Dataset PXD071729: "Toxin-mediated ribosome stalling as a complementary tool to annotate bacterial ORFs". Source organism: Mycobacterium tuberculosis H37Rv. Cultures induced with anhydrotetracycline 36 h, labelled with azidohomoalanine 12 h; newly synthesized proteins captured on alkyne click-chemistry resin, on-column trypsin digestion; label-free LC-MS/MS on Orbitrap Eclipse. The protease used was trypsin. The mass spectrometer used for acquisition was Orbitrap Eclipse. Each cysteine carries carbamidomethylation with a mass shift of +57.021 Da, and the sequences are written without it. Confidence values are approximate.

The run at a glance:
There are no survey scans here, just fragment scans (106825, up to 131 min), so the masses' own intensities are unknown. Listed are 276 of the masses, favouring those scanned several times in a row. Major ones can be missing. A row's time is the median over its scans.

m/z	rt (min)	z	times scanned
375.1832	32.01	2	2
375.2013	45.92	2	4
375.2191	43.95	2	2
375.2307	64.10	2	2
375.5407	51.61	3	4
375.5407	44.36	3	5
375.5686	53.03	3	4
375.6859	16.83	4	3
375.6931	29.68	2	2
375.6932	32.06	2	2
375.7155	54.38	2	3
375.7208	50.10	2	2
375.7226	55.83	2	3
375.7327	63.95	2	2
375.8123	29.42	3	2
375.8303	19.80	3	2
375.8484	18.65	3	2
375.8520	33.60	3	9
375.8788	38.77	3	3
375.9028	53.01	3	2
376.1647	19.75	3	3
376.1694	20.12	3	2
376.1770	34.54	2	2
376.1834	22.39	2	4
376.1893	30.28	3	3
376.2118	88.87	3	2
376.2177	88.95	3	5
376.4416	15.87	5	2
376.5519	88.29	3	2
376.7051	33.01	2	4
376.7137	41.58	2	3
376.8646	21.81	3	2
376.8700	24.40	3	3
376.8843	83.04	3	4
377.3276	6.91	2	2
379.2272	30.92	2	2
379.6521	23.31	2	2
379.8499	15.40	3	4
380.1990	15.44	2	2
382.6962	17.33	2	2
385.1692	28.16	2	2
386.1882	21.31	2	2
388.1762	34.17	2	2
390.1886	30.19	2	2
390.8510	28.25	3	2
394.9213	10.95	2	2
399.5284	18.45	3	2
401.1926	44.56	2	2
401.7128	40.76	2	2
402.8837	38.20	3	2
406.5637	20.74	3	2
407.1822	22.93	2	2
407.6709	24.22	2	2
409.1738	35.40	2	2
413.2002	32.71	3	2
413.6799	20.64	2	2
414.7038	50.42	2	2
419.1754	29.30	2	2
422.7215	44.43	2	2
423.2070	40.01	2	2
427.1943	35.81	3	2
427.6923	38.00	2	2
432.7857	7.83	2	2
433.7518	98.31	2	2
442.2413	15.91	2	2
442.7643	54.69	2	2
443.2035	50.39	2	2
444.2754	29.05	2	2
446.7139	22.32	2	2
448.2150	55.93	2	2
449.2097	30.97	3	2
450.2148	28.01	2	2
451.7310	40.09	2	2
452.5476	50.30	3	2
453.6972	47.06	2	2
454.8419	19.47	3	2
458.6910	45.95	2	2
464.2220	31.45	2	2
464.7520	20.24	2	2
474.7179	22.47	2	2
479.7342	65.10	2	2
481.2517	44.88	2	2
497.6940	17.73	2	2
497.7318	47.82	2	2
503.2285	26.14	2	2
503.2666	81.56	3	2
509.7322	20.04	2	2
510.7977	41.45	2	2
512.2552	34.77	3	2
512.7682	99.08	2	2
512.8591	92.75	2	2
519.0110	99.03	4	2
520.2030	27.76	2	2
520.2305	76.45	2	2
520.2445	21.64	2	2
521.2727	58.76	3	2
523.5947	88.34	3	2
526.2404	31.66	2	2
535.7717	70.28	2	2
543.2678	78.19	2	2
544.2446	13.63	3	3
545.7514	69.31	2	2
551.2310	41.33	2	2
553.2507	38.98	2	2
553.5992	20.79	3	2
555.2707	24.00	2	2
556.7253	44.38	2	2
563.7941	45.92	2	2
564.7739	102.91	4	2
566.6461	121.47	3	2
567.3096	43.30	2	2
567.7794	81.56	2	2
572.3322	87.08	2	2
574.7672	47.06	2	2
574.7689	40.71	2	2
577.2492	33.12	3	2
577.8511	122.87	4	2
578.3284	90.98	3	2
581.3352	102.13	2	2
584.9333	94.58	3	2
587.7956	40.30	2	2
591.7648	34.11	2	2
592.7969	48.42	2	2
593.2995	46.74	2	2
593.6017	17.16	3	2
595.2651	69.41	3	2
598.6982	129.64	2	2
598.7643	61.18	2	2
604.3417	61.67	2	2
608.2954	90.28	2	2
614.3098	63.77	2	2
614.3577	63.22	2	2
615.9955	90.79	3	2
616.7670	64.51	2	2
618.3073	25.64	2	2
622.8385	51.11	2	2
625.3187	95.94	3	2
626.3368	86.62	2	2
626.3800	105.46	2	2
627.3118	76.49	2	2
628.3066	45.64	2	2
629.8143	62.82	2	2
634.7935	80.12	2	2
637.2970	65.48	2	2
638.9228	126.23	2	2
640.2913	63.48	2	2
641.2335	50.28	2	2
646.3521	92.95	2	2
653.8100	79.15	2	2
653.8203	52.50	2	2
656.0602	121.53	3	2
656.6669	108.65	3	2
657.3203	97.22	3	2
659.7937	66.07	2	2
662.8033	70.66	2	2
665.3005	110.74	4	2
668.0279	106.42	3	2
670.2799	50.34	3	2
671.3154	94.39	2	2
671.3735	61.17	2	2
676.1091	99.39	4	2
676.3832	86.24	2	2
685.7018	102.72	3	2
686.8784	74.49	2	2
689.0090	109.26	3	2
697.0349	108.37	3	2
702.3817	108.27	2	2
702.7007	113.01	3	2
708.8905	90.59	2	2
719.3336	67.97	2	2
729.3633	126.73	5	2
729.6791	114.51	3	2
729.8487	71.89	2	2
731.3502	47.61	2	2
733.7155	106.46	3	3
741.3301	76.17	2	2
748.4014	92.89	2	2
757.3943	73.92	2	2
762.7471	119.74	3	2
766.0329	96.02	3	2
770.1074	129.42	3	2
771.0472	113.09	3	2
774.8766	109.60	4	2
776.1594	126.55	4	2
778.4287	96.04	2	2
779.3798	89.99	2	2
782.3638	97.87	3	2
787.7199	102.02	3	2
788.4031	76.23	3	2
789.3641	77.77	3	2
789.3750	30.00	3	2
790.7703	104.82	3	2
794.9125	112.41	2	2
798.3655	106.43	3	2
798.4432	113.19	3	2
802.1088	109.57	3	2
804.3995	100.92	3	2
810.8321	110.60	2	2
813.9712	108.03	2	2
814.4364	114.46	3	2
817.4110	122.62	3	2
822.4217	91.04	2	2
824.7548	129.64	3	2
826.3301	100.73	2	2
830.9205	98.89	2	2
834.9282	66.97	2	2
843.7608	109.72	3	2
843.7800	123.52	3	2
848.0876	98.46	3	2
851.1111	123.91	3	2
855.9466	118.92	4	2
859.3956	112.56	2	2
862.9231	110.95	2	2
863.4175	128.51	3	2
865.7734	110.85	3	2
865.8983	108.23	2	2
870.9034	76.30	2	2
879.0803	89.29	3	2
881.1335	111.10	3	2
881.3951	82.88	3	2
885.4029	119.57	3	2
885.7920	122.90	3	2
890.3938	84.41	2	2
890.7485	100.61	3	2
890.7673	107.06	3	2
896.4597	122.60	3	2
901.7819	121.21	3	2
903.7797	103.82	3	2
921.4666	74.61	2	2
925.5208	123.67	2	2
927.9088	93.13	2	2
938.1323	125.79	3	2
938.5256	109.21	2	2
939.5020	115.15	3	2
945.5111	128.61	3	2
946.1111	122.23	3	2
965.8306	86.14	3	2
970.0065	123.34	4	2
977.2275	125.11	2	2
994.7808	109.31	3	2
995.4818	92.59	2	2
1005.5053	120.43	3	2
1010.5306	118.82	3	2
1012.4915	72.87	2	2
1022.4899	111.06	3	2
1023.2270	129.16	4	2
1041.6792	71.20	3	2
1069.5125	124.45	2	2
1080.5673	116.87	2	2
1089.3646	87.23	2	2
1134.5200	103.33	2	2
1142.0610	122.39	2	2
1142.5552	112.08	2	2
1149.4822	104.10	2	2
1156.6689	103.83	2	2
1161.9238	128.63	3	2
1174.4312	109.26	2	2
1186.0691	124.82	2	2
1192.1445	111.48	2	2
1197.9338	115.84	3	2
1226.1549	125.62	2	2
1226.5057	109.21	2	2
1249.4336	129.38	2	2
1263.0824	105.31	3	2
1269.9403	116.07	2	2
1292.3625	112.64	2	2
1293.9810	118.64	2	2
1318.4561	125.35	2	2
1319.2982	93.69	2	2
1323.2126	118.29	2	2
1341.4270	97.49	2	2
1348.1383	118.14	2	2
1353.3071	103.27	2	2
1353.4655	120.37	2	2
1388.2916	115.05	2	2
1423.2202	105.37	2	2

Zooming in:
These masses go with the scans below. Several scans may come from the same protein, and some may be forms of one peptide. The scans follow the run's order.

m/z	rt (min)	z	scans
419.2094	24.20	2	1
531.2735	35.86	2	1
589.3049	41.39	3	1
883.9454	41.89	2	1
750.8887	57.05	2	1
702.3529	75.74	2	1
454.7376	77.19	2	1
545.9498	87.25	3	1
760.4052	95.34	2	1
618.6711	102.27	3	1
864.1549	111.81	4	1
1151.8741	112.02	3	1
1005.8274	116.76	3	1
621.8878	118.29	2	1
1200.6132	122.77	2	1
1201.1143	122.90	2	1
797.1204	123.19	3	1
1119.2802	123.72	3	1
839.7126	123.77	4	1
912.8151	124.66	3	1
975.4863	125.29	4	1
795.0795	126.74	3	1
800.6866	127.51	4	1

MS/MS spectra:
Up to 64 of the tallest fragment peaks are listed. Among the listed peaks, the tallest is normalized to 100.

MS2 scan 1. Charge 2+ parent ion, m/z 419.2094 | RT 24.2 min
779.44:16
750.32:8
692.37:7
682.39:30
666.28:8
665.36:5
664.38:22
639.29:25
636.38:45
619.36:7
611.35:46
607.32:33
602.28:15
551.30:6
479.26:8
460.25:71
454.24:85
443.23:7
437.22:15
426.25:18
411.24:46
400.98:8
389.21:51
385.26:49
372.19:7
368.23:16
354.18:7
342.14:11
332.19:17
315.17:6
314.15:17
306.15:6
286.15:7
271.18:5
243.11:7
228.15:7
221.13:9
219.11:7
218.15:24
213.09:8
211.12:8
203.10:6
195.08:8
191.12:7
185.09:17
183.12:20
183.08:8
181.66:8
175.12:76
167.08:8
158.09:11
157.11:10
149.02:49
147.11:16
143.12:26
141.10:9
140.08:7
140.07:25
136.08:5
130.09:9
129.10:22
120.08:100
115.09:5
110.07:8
Proposed peptide: ETFAGNAK, 99%
Source protein: Elongation factor G-like protein (Rv0120c, P9WNM9) (or a close relative)
Annotation: 120.08: F immonium, 129.10: y1-H2O, 130.09: y1-NH3, 147.11: y1, 203.10: a2, 213.09: b2-H2O, 218.15: y2, 243.11: internal AGN, 314.15: internal AGNA, 315.17: y3-NH3, 332.19: y3, 372.19: y4-NH3, 389.21: y4, 443.23: y5-NH3, 460.25: y5, 607.32: y6
Probable co-eluting peptide: RAPEPIR, 2+, precursor 419.75. Ions: 175.12: y1, 228.15: b2, 385.26: y3, 454.24: b4, 611.35: y5, 664.38: b6, 682.39: y6

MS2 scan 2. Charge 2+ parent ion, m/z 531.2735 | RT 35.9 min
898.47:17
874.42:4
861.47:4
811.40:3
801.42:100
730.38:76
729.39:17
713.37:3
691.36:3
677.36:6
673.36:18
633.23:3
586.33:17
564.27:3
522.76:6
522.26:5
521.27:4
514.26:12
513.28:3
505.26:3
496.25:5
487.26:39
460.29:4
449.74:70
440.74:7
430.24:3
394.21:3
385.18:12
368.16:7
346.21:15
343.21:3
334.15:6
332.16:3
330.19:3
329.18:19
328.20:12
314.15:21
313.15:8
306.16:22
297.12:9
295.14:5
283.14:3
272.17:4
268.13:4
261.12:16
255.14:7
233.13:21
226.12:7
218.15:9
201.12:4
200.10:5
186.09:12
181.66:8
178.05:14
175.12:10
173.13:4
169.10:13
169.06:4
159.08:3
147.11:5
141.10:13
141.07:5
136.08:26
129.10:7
Proposed peptide: YPAGSVGSAPR, 99%
Source protein: Phenolphthiocerol/phthiocerol polyketide synthase subunit A (ppsA, P9WQE7)
Annotation: 136.08: Y immonium, 141.07: internal SA-H2O, 141.10: internal PA-CO, 159.08: internal SA, 169.10: internal PA, 175.12: y1, 226.12: internal PAG, 233.13: a2, 255.14: y2-NH3, 261.12: b2, 272.17: y2, 313.15: internal PAGS, 314.15: b3-H2O, 332.16: b3, 343.21: y3, 430.24: y4, 440.74: y10-H2O(2+), 449.74: y10(2+), 487.26: y5, 522.26: parent-H2O(2+), 522.76: parent-NH3(2+), 586.33: y6, 673.36: y7, 730.38: y8, 801.42: y9, 898.47: y10

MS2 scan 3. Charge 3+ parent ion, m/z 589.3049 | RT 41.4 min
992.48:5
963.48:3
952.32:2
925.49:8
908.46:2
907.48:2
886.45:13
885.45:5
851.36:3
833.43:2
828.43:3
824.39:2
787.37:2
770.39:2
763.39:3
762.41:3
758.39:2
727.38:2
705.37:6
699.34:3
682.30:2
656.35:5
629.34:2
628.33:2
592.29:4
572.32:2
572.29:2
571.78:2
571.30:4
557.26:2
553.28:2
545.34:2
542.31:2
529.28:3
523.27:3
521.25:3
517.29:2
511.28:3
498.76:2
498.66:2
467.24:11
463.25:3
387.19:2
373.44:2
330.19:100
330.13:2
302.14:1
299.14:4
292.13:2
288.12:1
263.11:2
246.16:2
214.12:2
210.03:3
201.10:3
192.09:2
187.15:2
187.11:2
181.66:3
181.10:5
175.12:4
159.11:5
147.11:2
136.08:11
Proposed peptide: VNASQGAAAAPTANGPGGVR, 99%
Source protein: Elongation factor G-like protein (Rv0120c, P9WNM9) (or a close relative)
Annotation: 175.12: y1, 214.12: b2, 463.25: y10(2+), 498.76: y11(2+), 542.31: y6, 557.26: b6, 656.35: y7, 682.30: b8-NH3, 699.34: b8, 727.38: y8, 770.39: b9, 824.39: b10-NH3, 828.43: y9, 907.48: y10-H2O, 908.46: y10-NH3, 925.49: y10
Probable co-eluting peptide: SVDTALAAM[Oxidation]QR, 2+, precursor 589.80. Ions: 187.11: b2, 302.14: b3, 521.25: y4, 592.29: y5, 705.37: y6, 992.48: y9

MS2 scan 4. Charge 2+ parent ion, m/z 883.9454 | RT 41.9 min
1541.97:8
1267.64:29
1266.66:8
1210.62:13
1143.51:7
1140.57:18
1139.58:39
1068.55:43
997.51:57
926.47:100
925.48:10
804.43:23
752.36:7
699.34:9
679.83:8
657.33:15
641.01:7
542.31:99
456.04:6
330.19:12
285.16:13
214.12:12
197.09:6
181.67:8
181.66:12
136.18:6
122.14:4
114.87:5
Against scan 3, the neutral mass is about 0.98 Da heavier. Recurring here: scan 3's b2, b8 and y6. Moved by the same mass: that scan's y7 to 657.33, y10 to 926.47.
Proposed peptide: VNASQGAAAAPTAN[Deamidated]GPGGVR, 99%
Source protein: Elongation factor G-like protein (Rv0120c, P9WNM9) (or a close relative)
Annotation: 197.09: b2-NH3, 214.12: b2, 285.16: b3, 542.31: y6, 657.33: y7, 699.34: b8, 752.36: b9-H2O, 926.47: y10, 997.51: y11, 1068.55: y12, 1139.58: y13, 1210.62: y14, 1267.64: y15

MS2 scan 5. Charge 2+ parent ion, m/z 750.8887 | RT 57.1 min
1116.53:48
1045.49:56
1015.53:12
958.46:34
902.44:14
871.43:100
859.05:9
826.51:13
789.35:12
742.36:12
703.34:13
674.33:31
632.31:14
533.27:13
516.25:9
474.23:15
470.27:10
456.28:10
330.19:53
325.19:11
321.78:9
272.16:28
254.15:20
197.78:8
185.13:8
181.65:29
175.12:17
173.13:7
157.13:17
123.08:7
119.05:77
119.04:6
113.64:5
Proposed peptide: AISLASSPAAGTPSDR, 99%
Source protein: Phenolphthiocerol/phthiocerol polyketide synthase subunit A (ppsA, P9WQE7)
Annotation: 157.13: a2, 175.12: y1, 185.13: b2, 254.15: b3-H2O, 272.16: b3, 456.28: b5, 474.23: y4, 632.31: y6, 703.34: y7, 871.43: y9, 958.46: y10, 1045.49: y11, 1116.53: y12
Probable co-eluting peptide: DGNQALIDPM[Oxidation]SPAR, 2+, precursor 750.86. Ions: 674.33: y6, 789.35: y7, 902.44: y8, 1015.53: y9

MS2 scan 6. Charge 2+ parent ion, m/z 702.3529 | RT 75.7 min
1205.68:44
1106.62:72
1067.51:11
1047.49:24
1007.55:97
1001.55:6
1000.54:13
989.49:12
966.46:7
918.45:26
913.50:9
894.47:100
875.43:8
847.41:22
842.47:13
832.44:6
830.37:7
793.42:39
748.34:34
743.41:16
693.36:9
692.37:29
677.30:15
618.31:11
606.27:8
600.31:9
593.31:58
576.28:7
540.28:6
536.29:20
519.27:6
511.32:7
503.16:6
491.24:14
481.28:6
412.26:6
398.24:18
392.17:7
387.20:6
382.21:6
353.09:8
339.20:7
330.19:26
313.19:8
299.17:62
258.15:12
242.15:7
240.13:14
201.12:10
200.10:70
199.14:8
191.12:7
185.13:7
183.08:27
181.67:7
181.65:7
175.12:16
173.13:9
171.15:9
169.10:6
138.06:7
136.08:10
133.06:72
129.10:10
Proposed peptide: GVTVEAVAADVGCR, 99%
Source protein: Phenolphthiocerol/phthiocerol polyketide synthase subunit A (ppsA, P9WQE7)
Annotation: 129.10: a2, 175.12: y1, 240.13: b3-H2O, 258.15: b3, 339.20: b4-H2O, 392.17: y3, 491.24: y4, 606.27: y5, 677.30: y6, 748.34: y7, 830.37: y8-NH3, 847.41: y8, 918.45: y9, 1047.49: y10
Probable co-eluting peptide: AQVVLTTVGPYTR, 2+, precursor 702.90. Ions: 200.10: b2, 299.17: b3, 398.24: b4, 511.32: b5, 536.29: y4, 593.31: y5, 692.37: y6, 793.42: y7, 894.47: y8, 1007.55: y9, 1106.62: y10

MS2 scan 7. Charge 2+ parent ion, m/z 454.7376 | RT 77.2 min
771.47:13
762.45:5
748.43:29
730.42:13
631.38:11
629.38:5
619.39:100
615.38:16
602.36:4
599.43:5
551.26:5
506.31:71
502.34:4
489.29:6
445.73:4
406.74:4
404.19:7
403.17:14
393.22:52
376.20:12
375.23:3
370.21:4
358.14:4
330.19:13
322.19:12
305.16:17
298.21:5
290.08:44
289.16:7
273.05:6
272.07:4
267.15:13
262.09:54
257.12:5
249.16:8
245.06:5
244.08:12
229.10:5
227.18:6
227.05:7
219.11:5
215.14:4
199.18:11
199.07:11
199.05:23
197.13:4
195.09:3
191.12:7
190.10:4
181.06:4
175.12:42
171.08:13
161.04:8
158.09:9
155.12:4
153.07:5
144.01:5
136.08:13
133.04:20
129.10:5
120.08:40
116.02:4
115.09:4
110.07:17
Proposed peptide: CELLAFR, 99%
Source protein: Uncharacterized protein (Rv0613c, I6Y897)
Annotation: 120.08: F immonium, 133.04: a1, 158.09: y1-NH3, 175.12: y1, 191.12: internal AF-CO, 199.18: internal LL-CO, 219.11: internal AF, 227.18: internal LL, 262.09: a2, 272.07: b2-H2O, 290.08: b2, 298.21: internal LLA, 305.16: y2-NH3, 322.19: y2, 376.20: y3-NH3, 393.22: y3, 403.17: b3, 445.73: parent-H2O(2+), 489.29: y4-NH3, 506.31: y4, 602.36: y5-NH3, 619.39: y5, 730.42: y6-H2O, 748.43: y6

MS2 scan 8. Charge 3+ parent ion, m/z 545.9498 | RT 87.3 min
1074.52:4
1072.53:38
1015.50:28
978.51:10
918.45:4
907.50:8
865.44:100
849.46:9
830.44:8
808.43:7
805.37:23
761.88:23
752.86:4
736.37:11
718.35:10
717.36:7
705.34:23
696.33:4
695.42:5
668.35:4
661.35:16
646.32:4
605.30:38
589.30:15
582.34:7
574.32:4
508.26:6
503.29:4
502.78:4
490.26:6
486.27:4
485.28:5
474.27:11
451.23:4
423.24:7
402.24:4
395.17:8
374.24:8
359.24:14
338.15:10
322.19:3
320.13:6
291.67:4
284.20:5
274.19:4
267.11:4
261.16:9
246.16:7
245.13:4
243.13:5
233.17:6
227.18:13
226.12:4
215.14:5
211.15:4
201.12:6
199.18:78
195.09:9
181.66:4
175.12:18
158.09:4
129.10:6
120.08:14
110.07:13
Proposed peptide: ILAEHGPLSEDDIAR, 99%
Source protein: Uncharacterized protein (Rv0613c, I6Y897)
Annotation: 110.07: H immonium, 158.09: y1-NH3, 175.12: y1, 195.09: internal HG, 199.18: a2, 201.12: internal LS, 211.15: internal PL, 227.18: b2, 246.16: y2, 267.11: internal EH, 338.15: internal AEH, 359.24: y3, 395.17: internal AEHG, 451.23: internal LAEH, 474.27: y4, 508.26: y9(2+), 589.30: y5, 605.30: y11(2+), 705.34: y13(2+), 761.88: y14(2+), 805.37: y7, 918.45: y8, 1015.50: y9, 1072.53: y10
Probable co-eluting peptide: LIGFSAELGGK, 2+, precursor 546.31. Ions: 261.16: y3, 284.20: b3, 374.24: y4, 503.29: y5, 574.32: y6, 661.35: y7, 808.43: y8, 865.44: y9

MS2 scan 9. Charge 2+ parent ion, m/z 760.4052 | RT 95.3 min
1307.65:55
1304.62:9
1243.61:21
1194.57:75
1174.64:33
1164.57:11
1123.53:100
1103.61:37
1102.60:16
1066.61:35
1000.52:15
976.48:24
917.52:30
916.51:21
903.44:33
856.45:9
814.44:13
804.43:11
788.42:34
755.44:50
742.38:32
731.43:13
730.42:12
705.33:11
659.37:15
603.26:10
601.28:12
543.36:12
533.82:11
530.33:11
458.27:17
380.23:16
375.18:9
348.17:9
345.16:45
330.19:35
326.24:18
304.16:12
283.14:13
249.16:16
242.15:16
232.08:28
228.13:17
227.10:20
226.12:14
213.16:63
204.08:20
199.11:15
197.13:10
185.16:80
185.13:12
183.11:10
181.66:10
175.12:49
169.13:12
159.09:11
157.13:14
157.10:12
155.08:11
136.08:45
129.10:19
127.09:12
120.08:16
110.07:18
Proposed peptide: IVLAGYDEELLER, 99%
Source protein: Uncharacterized protein (Rv0613c, I6Y897)
Annotation: 136.08: Y immonium, 175.12: y1, 185.16: a2, 213.16: b2, 242.15: internal LAG, 304.16: y2, 326.24: b3, 530.33: y4, 659.37: y5, 788.42: y6, 903.44: y7, 1123.53: y9, 1194.57: y10, 1307.65: y11

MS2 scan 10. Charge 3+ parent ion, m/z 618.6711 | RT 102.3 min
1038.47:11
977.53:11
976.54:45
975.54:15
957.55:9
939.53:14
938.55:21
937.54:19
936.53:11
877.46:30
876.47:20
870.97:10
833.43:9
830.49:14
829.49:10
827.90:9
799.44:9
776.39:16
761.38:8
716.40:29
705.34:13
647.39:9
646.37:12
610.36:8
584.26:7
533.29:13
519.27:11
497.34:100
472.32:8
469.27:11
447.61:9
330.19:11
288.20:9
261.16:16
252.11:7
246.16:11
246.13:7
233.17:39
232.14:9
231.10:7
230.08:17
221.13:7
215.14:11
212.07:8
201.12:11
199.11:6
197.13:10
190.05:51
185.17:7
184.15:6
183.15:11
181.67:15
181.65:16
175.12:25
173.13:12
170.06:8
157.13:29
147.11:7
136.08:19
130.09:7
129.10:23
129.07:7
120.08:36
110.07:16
Proposed peptide: QTVIAGPTEQIDELIAR, 90%
Source protein: Phenolphthiocerol/phthiocerol polyketide synthase subunit A (ppsA, P9WQE7) (or a close relative)
Annotation: 175.12: y1, 246.16: y2, 472.32: y4, 716.40: y6, 829.49: y7, 939.53: y8-H2O, 957.55: y8

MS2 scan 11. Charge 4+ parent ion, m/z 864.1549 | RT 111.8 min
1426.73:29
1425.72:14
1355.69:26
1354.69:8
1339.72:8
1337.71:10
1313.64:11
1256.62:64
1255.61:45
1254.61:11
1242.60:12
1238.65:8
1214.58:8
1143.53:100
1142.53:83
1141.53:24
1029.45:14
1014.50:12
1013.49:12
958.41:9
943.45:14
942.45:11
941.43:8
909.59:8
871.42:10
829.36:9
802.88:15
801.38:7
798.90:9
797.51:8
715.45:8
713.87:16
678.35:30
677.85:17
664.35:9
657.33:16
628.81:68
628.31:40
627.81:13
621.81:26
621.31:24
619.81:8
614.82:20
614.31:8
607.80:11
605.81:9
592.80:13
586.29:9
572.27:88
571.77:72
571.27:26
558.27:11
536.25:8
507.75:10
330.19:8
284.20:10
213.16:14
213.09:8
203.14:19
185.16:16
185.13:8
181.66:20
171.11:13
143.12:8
Proposed peptide: LGADEAVHDMLGVTPDLDPITTLCEHEEYGR, 60%
Source protein: Uncharacterized protein (Rv0613c, I6Y897), if the peptide is right
Annotation: 143.12: a2, 171.11: b2, 802.88: y13(2+), 1142.53: y20-H2O(2+)

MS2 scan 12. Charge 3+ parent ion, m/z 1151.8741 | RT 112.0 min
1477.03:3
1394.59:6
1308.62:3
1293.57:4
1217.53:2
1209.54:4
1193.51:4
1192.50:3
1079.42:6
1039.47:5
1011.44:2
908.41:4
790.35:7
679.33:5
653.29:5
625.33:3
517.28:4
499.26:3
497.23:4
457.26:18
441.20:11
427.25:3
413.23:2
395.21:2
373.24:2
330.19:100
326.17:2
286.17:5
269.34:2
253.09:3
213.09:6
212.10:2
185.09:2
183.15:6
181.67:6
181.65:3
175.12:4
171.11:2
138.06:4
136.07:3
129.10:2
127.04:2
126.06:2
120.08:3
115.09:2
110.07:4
Proposed peptide: LGADEAVHDMLGVTPDLDPITTLCEHEEYGR, 90%
Source protein: Uncharacterized protein (Rv0613c, I6Y897)
Annotation: 110.07: H immonium, 136.07: Y immonium, 171.11: b2, 175.12: y1, 326.17: internal PDL, 395.21: y3, 441.20: internal PDLD, 653.29: y5, 790.35: y6, 908.41: b9, 1039.47: b10, 1079.42: y8, 1192.50: y9, 1193.51: y9+i, 1209.54: b12, 1293.57: y10, 1308.62: b13, 1394.59: y11

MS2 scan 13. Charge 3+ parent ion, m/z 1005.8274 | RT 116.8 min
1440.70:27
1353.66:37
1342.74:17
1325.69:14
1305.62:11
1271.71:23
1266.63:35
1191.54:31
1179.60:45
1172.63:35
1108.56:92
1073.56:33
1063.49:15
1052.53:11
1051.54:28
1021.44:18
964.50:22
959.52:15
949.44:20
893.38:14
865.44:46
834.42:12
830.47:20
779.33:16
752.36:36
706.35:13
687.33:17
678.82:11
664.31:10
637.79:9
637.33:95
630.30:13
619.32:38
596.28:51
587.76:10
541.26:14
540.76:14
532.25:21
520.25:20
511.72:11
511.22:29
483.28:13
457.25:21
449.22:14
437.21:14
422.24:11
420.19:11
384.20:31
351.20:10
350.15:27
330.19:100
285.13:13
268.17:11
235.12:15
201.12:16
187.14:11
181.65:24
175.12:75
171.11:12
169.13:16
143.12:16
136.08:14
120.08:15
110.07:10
Proposed peptide: VAPHDVSQDNQISALSSSAGSVLDSLFDR, 99%
Source protein: Phenolphthiocerol/phthiocerol polyketide synthase subunit A (ppsA, P9WQE7)
Annotation: 110.07: H immonium, 120.08: F immonium, 143.12: a2, 171.11: b2, 175.12: y1, 201.12: internal IS, 235.12: internal PH, 268.17: b3, 350.15: internal PHD, 420.19: y3-NH3, 437.21: y3, 449.22: internal PHDV, 520.25: b5, 532.25: b10(2+), 587.76: b11-NH3(2+), 596.28: b11(2+), 619.32: b6, 637.33: y5, 664.31: internal PHDVSQ, 687.33: b13-H2O(2+), 706.35: b7, 752.36: y6, 834.42: b8, 865.44: y7, 949.44: b9, 1051.54: y9, 1063.49: b10, 1108.56: y10, 1179.60: y11, 1191.54: b11, 1266.63: y12, 1353.66: y13, 1440.70: y14

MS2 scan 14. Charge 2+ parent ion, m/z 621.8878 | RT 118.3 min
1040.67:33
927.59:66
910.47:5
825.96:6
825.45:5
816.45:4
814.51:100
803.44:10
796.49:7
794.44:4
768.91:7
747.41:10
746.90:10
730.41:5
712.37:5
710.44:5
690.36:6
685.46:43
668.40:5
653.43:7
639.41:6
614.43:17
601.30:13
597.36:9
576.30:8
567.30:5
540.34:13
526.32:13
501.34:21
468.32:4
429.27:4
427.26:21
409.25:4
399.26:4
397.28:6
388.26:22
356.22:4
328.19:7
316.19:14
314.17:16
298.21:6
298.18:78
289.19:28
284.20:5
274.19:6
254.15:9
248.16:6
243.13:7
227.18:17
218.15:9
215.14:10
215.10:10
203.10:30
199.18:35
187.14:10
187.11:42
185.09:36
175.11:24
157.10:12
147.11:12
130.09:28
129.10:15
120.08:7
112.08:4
Proposed peptide: TTLIEALLVAAK, 99%
Source protein: Elongation factor G-like protein (Rv0120c, P9WNM9) (or a close relative)
Annotation: 129.10: y1-H2O, 130.09: y1-NH3, 147.11: y1, 175.11: a2, 185.09: b2-H2O, 187.14: internal TL-CO, 199.18: internal LI-CO, 203.10: b2, 215.14: internal TL, 218.15: y2, 227.18: internal LI, 243.13: internal IE, 284.20: internal LVA, 289.19: y3, 298.18: b3-H2O, 298.21: internal ALL, 314.17: internal IEA, 316.19: b3, 388.26: y4, 397.28: internal ALLV, 427.26: internal LIEA, 429.27: b4, 501.34: y5, 614.43: y6, 685.46: y7, 796.49: y8-H2O, 814.51: y8, 927.59: y9, 1040.67: y10

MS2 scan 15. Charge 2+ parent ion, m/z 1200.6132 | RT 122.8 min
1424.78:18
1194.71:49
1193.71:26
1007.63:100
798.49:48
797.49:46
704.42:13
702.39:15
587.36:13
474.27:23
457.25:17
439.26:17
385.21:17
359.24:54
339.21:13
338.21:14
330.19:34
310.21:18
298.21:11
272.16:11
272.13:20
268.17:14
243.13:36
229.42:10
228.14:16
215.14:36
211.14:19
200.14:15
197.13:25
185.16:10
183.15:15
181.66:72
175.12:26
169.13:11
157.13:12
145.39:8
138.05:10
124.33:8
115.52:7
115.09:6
Proposed peptide: ELLAAESM[Oxidation]DTEWPLPLLDLAR isolated at M+1, 90%
Source protein: Uncharacterized protein (Rv0613c, I6Y897)
Annotation: 175.12: y1, 183.15: internal PL-CO, 211.14: internal PL, 215.14: a2, 243.13: b2, 272.13: internal AAE, 298.21: internal LLA, 338.21: b3-H2O, 359.24: y3, 439.26: internal PLLD, 474.27: y4, 587.36: y5, 797.49: y7, 798.49: y7+i, 1007.63: y9, 1193.71: y10, 1194.71: y10+i

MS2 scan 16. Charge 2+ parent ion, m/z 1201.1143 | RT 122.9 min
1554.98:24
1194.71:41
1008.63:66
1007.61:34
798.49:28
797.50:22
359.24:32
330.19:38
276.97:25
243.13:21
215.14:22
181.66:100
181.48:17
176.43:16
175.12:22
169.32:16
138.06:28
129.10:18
Proposed peptide: ELLAAESM[Oxidation]DTEWPLPLLDLAR isolated at M+2, 75% or ELLAAESMDTEW[Oxidation]PLPLLDLAR isolated at M+2, 5%
The fragments leave the site open.
Source protein: Uncharacterized protein (Rv0613c, I6Y897), if the peptide is right
Annotation under the best match: 175.12: y1, 215.14: a2, 243.13: b2, 359.24: y3, 797.50: y7, 1007.61: y9

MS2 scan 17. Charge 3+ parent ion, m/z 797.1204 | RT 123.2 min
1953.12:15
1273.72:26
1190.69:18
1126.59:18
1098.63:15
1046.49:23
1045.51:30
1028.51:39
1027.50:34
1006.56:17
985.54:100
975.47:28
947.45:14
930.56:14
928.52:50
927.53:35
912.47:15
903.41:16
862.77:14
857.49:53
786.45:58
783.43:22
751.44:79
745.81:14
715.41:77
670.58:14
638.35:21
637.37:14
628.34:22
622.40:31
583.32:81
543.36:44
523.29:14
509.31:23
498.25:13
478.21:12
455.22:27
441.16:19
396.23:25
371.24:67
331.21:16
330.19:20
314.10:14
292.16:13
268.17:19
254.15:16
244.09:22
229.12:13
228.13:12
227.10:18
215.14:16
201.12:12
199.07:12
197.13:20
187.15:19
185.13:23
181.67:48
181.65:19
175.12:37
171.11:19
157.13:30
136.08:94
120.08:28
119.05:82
Proposed peptide: PGGALLLEPGTLATLGAAAGDLVGVR, 99%
Source protein: Uncharacterized protein (Rv0613c, I6Y897)
Annotation: 175.12: y1, 244.09: internal AGD, 331.21: y3, 396.23: b5, 509.31: b6, 543.36: y5, 622.40: b7, 715.41: y7, 751.44: b8, 786.45: y8, 857.49: y9, 928.52: y10, 985.54: y11, 1006.56: b11, 1098.63: y12, 1190.69: b13, 1273.72: b14-H2O

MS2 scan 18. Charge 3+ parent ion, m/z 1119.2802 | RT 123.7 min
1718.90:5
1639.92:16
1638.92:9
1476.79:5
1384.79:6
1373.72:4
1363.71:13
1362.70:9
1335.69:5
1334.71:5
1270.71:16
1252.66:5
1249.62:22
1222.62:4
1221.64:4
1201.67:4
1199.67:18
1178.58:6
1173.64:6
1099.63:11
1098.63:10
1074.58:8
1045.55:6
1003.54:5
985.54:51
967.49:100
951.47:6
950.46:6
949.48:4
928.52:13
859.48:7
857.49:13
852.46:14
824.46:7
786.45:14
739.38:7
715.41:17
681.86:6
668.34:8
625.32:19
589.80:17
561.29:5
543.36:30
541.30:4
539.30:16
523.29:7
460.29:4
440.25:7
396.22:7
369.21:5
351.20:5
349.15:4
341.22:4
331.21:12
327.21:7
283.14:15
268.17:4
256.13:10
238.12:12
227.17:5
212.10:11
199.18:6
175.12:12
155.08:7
Relative to scan 17, the neutral mass is about 966.48 Da heavier. Shared peaks include that scan's y3, y5, y7, y8, y9, y10, y11 and y12. Shifted by that mass: that scan's b5 to 1362.70 (b14 here).
Proposed peptide: RGIPDEAIDPGGALLLEPGTLATLGAAAGDLVGVR, 99%
Source protein: Uncharacterized protein (Rv0613c, I6Y897)
Annotation: 155.08: internal PG, 175.12: y1, 199.18: internal LL-CO, 212.10: internal PGG, 227.17: internal LL, 238.12: internal PGT-H2O, 256.13: internal PGT, 268.17: internal GIP, 283.14: internal PGGA, 327.21: b3, 331.21: y3, 369.21: internal PGTL, 396.22: internal PGGAL, 440.25: internal PGTLA, 539.30: b5, 541.30: y12-NH3(2+), 543.36: y5, 561.29: b11(2+), 589.80: b12(2+), 625.32: b13(2+), 668.34: b6, 681.86: b14(2+), 715.41: y7, 739.38: b7, 786.45: y8, 824.46: a8, 852.46: b8, 857.49: y9, 928.52: y10, 949.48: b9-H2O, 950.46: b9-NH3, 951.47: b9-NH3+i, 967.49: b9, 985.54: y11, 1098.63: y12, 1099.63: y12+i, 1178.58: b12, 1199.67: y13, 1249.62: b13, 1270.71: y14, 1334.71: a14, 1362.70: b14, 1363.71: b14+i, 1638.92: y18, 1639.92: y18+i

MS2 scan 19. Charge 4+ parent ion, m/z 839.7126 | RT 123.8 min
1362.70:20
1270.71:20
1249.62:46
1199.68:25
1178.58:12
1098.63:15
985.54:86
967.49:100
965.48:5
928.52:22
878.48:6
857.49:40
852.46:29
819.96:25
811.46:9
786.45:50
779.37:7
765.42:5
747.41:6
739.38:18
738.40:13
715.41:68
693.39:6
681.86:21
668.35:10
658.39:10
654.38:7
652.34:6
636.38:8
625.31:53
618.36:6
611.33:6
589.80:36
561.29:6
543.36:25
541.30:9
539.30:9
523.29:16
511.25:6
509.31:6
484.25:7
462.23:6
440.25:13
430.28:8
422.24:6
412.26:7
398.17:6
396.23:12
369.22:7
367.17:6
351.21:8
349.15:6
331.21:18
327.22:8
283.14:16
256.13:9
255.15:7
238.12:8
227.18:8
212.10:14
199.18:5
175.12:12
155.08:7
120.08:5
The same neutral mass as scan 18, at another charge and at about the same time. Shared peaks include that scan's y7, y8, y9, y10, y11, y12, y13 and y14.
Proposed peptide: RGIPDEAIDPGGALLLEPGTLATLGAAAGDLVGVR, 99%
Source protein: Uncharacterized protein (Rv0613c, I6Y897)
Annotation: 155.08: internal PG, 175.12: y1, 199.18: internal LL-CO, 212.10: internal PGG, 227.18: internal LL, 238.12: internal PGT-H2O, 256.13: internal PGT, 283.14: internal PGGA, 327.22: b3, 331.21: y3, 369.22: internal PGTL, 396.23: internal PGGAL, 430.28: y4, 440.25: internal PGTLA, 484.25: b9(2+), 509.31: internal PGGALL, 539.30: b5, 541.30: internal PGTLAT, 543.36: y5, 561.29: b11(2+), 589.80: b12(2+), 625.31: b13(2+), 658.39: y6, 668.35: b6, 681.86: b14(2+), 715.41: y7, 738.40: b15(2+), 739.38: b7, 786.45: y8, 811.46: y18-NH3(2+), 819.96: y18(2+), 852.46: b8, 857.49: y9, 928.52: y10, 967.49: b9, 985.54: y11, 1098.63: y12, 1178.58: b12, 1199.68: y13, 1249.62: b13, 1270.71: y14, 1362.70: b14

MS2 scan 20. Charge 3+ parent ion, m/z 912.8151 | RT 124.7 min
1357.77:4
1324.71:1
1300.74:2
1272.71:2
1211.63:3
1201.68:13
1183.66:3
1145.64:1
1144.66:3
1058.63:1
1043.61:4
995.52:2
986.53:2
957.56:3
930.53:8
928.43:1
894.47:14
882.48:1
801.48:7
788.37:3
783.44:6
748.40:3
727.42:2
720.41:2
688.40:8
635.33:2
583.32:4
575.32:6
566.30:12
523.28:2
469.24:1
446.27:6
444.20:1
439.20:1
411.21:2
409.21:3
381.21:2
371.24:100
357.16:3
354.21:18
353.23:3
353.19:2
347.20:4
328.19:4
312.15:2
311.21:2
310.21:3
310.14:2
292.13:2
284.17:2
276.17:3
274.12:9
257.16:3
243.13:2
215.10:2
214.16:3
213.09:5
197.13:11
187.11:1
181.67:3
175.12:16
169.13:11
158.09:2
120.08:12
Proposed peptide: GSFFPVIPVCSSTGVGTLELLEVATR, 99%
Source protein: Elongation factor G-like protein (Rv0120c, P9WNM9) (or a close relative)
Annotation: 120.08: F immonium, 158.09: y1-NH3, 175.12: y1, 274.12: b3-H2O, 276.17: y2, 292.13: b3, 310.21: internal PVI, 347.20: y3, 357.16: internal PVC, 411.21: a4, 439.20: b4, 446.27: y4, 575.32: y5, 635.33: b6, 688.40: y6, 720.41: a7, 748.40: b7, 801.48: y7, 930.53: y8, 1043.61: y9, 1144.66: y10, 1183.66: y11-H2O, 1201.68: y11, 1300.74: y12, 1357.77: y13

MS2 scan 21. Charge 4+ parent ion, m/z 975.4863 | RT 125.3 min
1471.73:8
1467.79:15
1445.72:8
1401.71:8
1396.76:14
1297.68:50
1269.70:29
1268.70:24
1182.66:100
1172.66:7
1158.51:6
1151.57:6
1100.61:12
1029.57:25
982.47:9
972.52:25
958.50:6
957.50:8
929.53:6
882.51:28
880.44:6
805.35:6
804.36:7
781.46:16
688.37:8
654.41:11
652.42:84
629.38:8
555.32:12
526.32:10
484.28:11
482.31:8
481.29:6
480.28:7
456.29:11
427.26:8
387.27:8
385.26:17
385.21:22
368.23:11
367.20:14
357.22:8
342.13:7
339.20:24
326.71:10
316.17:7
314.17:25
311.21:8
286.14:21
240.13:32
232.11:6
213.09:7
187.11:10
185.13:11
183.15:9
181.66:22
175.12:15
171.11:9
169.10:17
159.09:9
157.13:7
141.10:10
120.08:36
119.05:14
Proposed peptide: LAELVDPDEPAFFPAAVWTACVDDPAAFTEPVAPLR isolated at M+1, 90%
Source protein: Uncharacterized protein (Rv0613c, I6Y897)
Annotation: 120.08: F immonium, 157.13: a2, 159.09: W immonium, 175.12: y1, 185.13: b2, 240.13: internal PAA, 314.17: b3, 316.17: internal PAF, 326.71: y6(2+), 339.20: internal PAAV, 342.13: internal PDE, 368.23: y3-NH3, 385.26: y3, 427.26: b4, 456.29: y4, 526.32: b5, 652.42: y6, 781.46: y7, 882.51: y8, 982.47: b9, 1029.57: y9, 1100.61: y10, 1268.70: y12, 1269.70: y12+i

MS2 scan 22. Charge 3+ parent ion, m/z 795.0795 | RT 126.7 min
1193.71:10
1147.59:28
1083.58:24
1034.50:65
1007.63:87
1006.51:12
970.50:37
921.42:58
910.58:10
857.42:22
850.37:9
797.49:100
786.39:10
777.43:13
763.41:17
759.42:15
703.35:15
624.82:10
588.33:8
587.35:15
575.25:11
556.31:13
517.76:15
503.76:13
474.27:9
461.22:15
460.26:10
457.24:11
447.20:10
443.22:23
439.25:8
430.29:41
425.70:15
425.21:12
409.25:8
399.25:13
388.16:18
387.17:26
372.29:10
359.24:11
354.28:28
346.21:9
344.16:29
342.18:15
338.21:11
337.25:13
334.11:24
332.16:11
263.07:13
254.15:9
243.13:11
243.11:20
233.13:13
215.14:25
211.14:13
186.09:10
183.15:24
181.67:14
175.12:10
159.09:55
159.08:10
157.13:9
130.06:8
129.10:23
Proposed peptide: ELLAAESMDTEWPLPLLDLAR, 90%
Source protein: Uncharacterized protein (Rv0613c, I6Y897)
Annotation: 159.09: W immonium, 175.12: y1, 215.14: a2, 243.13: b2, 334.11: internal SMD, 338.21: b3-H2O, 359.24: y3, 399.25: y7(2+), 409.25: b4-H2O, 457.24: y4-NH3, 474.27: y4, 587.35: y5, 797.49: y7, 910.58: y8, 1007.63: y9, 1193.71: y10

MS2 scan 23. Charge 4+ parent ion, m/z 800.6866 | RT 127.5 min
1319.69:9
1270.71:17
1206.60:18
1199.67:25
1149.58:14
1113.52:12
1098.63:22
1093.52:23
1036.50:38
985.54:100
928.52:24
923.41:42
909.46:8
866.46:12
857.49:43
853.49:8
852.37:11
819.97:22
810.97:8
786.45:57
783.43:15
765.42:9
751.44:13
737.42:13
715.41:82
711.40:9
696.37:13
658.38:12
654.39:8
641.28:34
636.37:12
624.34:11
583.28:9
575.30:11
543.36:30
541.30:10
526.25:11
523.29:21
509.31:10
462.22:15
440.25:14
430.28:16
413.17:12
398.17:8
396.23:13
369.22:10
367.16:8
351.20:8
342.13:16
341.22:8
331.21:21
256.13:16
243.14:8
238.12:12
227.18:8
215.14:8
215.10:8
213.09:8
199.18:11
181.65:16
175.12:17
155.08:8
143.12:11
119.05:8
Compared with scan 18, this peptide measures about 156.10 Da lighter. The peaks in common include scan 18's y7, y8, y9, y10, y11, y12, y13 and y14. Moved by the same mass: that scan's b8 to 696.37 (b7 here), b13 to 1093.52 (b12 here), b14 to 1206.60 (b13 here).
Proposed peptide: GIPDEAIDPGGALLLEPGTLATLGAAAGDLVGVR, 99%
Source protein: Uncharacterized protein (Rv0613c, I6Y897)
Annotation: 143.12: a2, 155.08: internal PG, 175.12: y1, 199.18: internal LL-CO, 213.09: internal PD, 215.14: internal TL, 227.18: internal LL, 238.12: internal PGT-H2O, 243.14: internal LE, 256.13: internal PGT, 331.21: y3, 342.13: internal PDE, 369.22: internal PGTL, 396.23: internal PGGAL, 413.17: internal PDEA, 430.28: y4, 440.25: internal PGTLA, 509.31: internal PGGALL, 526.25: internal PDEAI, 541.30: y12-NH3(2+), 543.36: y5, 641.28: internal PDEAID, 658.38: y6, 696.37: b7, 715.41: y7, 786.45: y8, 810.97: y18-H2O(2+), 819.97: y18(2+), 857.49: y9, 928.52: y10, 985.54: y11, 1093.52: b12, 1098.63: y12, 1199.67: y13, 1206.60: b13, 1270.71: y14, 1319.69: b14

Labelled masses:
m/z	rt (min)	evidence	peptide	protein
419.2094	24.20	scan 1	ETFAGNAK	Rv0120c (or a close relative)
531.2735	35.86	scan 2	YPAGSVGSAPR	ppsA
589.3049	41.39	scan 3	VNASQGAAAAPTANGPGGVR	Rv0120c (or a close relative)
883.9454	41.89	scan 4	VNASQGAAAAPTAN[Deamidated]GPGGVR	Rv0120c (or a close relative)
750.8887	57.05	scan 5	AISLASSPAAGTPSDR	ppsA
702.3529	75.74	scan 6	GVTVEAVAADVGCR	ppsA
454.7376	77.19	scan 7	CELLAFR	Uncharacterized protein (I6Y897)
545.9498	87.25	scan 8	ILAEHGPLSEDDIAR	Uncharacterized protein (I6Y897)
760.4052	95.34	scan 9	IVLAGYDEELLER	Uncharacterized protein (I6Y897)
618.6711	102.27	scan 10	QTVIAGPTEQIDELIAR	ppsA (or a close relative)
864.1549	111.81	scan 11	LGADEAVHDMLGVTPDLDPITTLCEHEEYGR (uncertain)	Uncharacterized protein (I6Y897), if the peptide is right
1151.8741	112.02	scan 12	LGADEAVHDMLGVTPDLDPITTLCEHEEYGR	Uncharacterized protein (I6Y897)
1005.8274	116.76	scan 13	VAPHDVSQDNQISALSSSAGSVLDSLFDR	ppsA
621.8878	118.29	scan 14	TTLIEALLVAAK	Rv0120c (or a close relative)
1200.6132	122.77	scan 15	ELLAAESM[Oxidation]DTEWPLPLLDLAR isolated at M+1	Uncharacterized protein (I6Y897)
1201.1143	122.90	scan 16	ELLAAESM[Oxidation]DTEWPLPLLDLAR isolated at M+2 (uncertain)	Uncharacterized protein (I6Y897), if the peptide is right
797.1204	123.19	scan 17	PGGALLLEPGTLATLGAAAGDLVGVR	Uncharacterized protein (I6Y897)
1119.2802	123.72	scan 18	RGIPDEAIDPGGALLLEPGTLATLGAAAGDLVGVR	Uncharacterized protein (I6Y897)
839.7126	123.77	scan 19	RGIPDEAIDPGGALLLEPGTLATLGAAAGDLVGVR	Uncharacterized protein (I6Y897)
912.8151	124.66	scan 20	GSFFPVIPVCSSTGVGTLELLEVATR	Rv0120c (or a close relative)
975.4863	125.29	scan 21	LAELVDPDEPAFFPAAVWTACVDDPAAFTEPVAPLR isolated at M+1	Uncharacterized protein (I6Y897)
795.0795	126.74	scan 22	ELLAAESMDTEWPLPLLDLAR	Uncharacterized protein (I6Y897)
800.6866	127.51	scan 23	GIPDEAIDPGGALLLEPGTLATLGAAAGDLVGVR	Uncharacterized protein (I6Y897)

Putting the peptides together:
- Scans 1, 3, 4, 14 and 20: 4 peptides of Elongation factor G-like protein (Rv0120c, P9WNM9). These scans cover residues 5-24, 37-48, 258-283 and 506-513 of its 714 residues. Each could also come from a close relative.
- Scans 2, 5, 6, 10 and 13: 5 peptides of Phenolphthiocerol/phthiocerol polyketide synthase subunit A (ppsA, P9WQE7). These scans cover residues 788-804, 979-989, 1081-1096, 1555-1568 and 1836-1864 of its 1876 residues. 1 of the peptides could also come from a close relative.
- Scans 7, 8, 9, 12, 15, 17, 18, 19, 21, 22 and 23: 9 peptides of Uncharacterized protein (Rv0613c, I6Y897). These scans cover residues 14-28, 77-107, 116-163, 187-222, 253-259 and 386-406 of its 855 residues. Scans 11 and 16 may belong here too.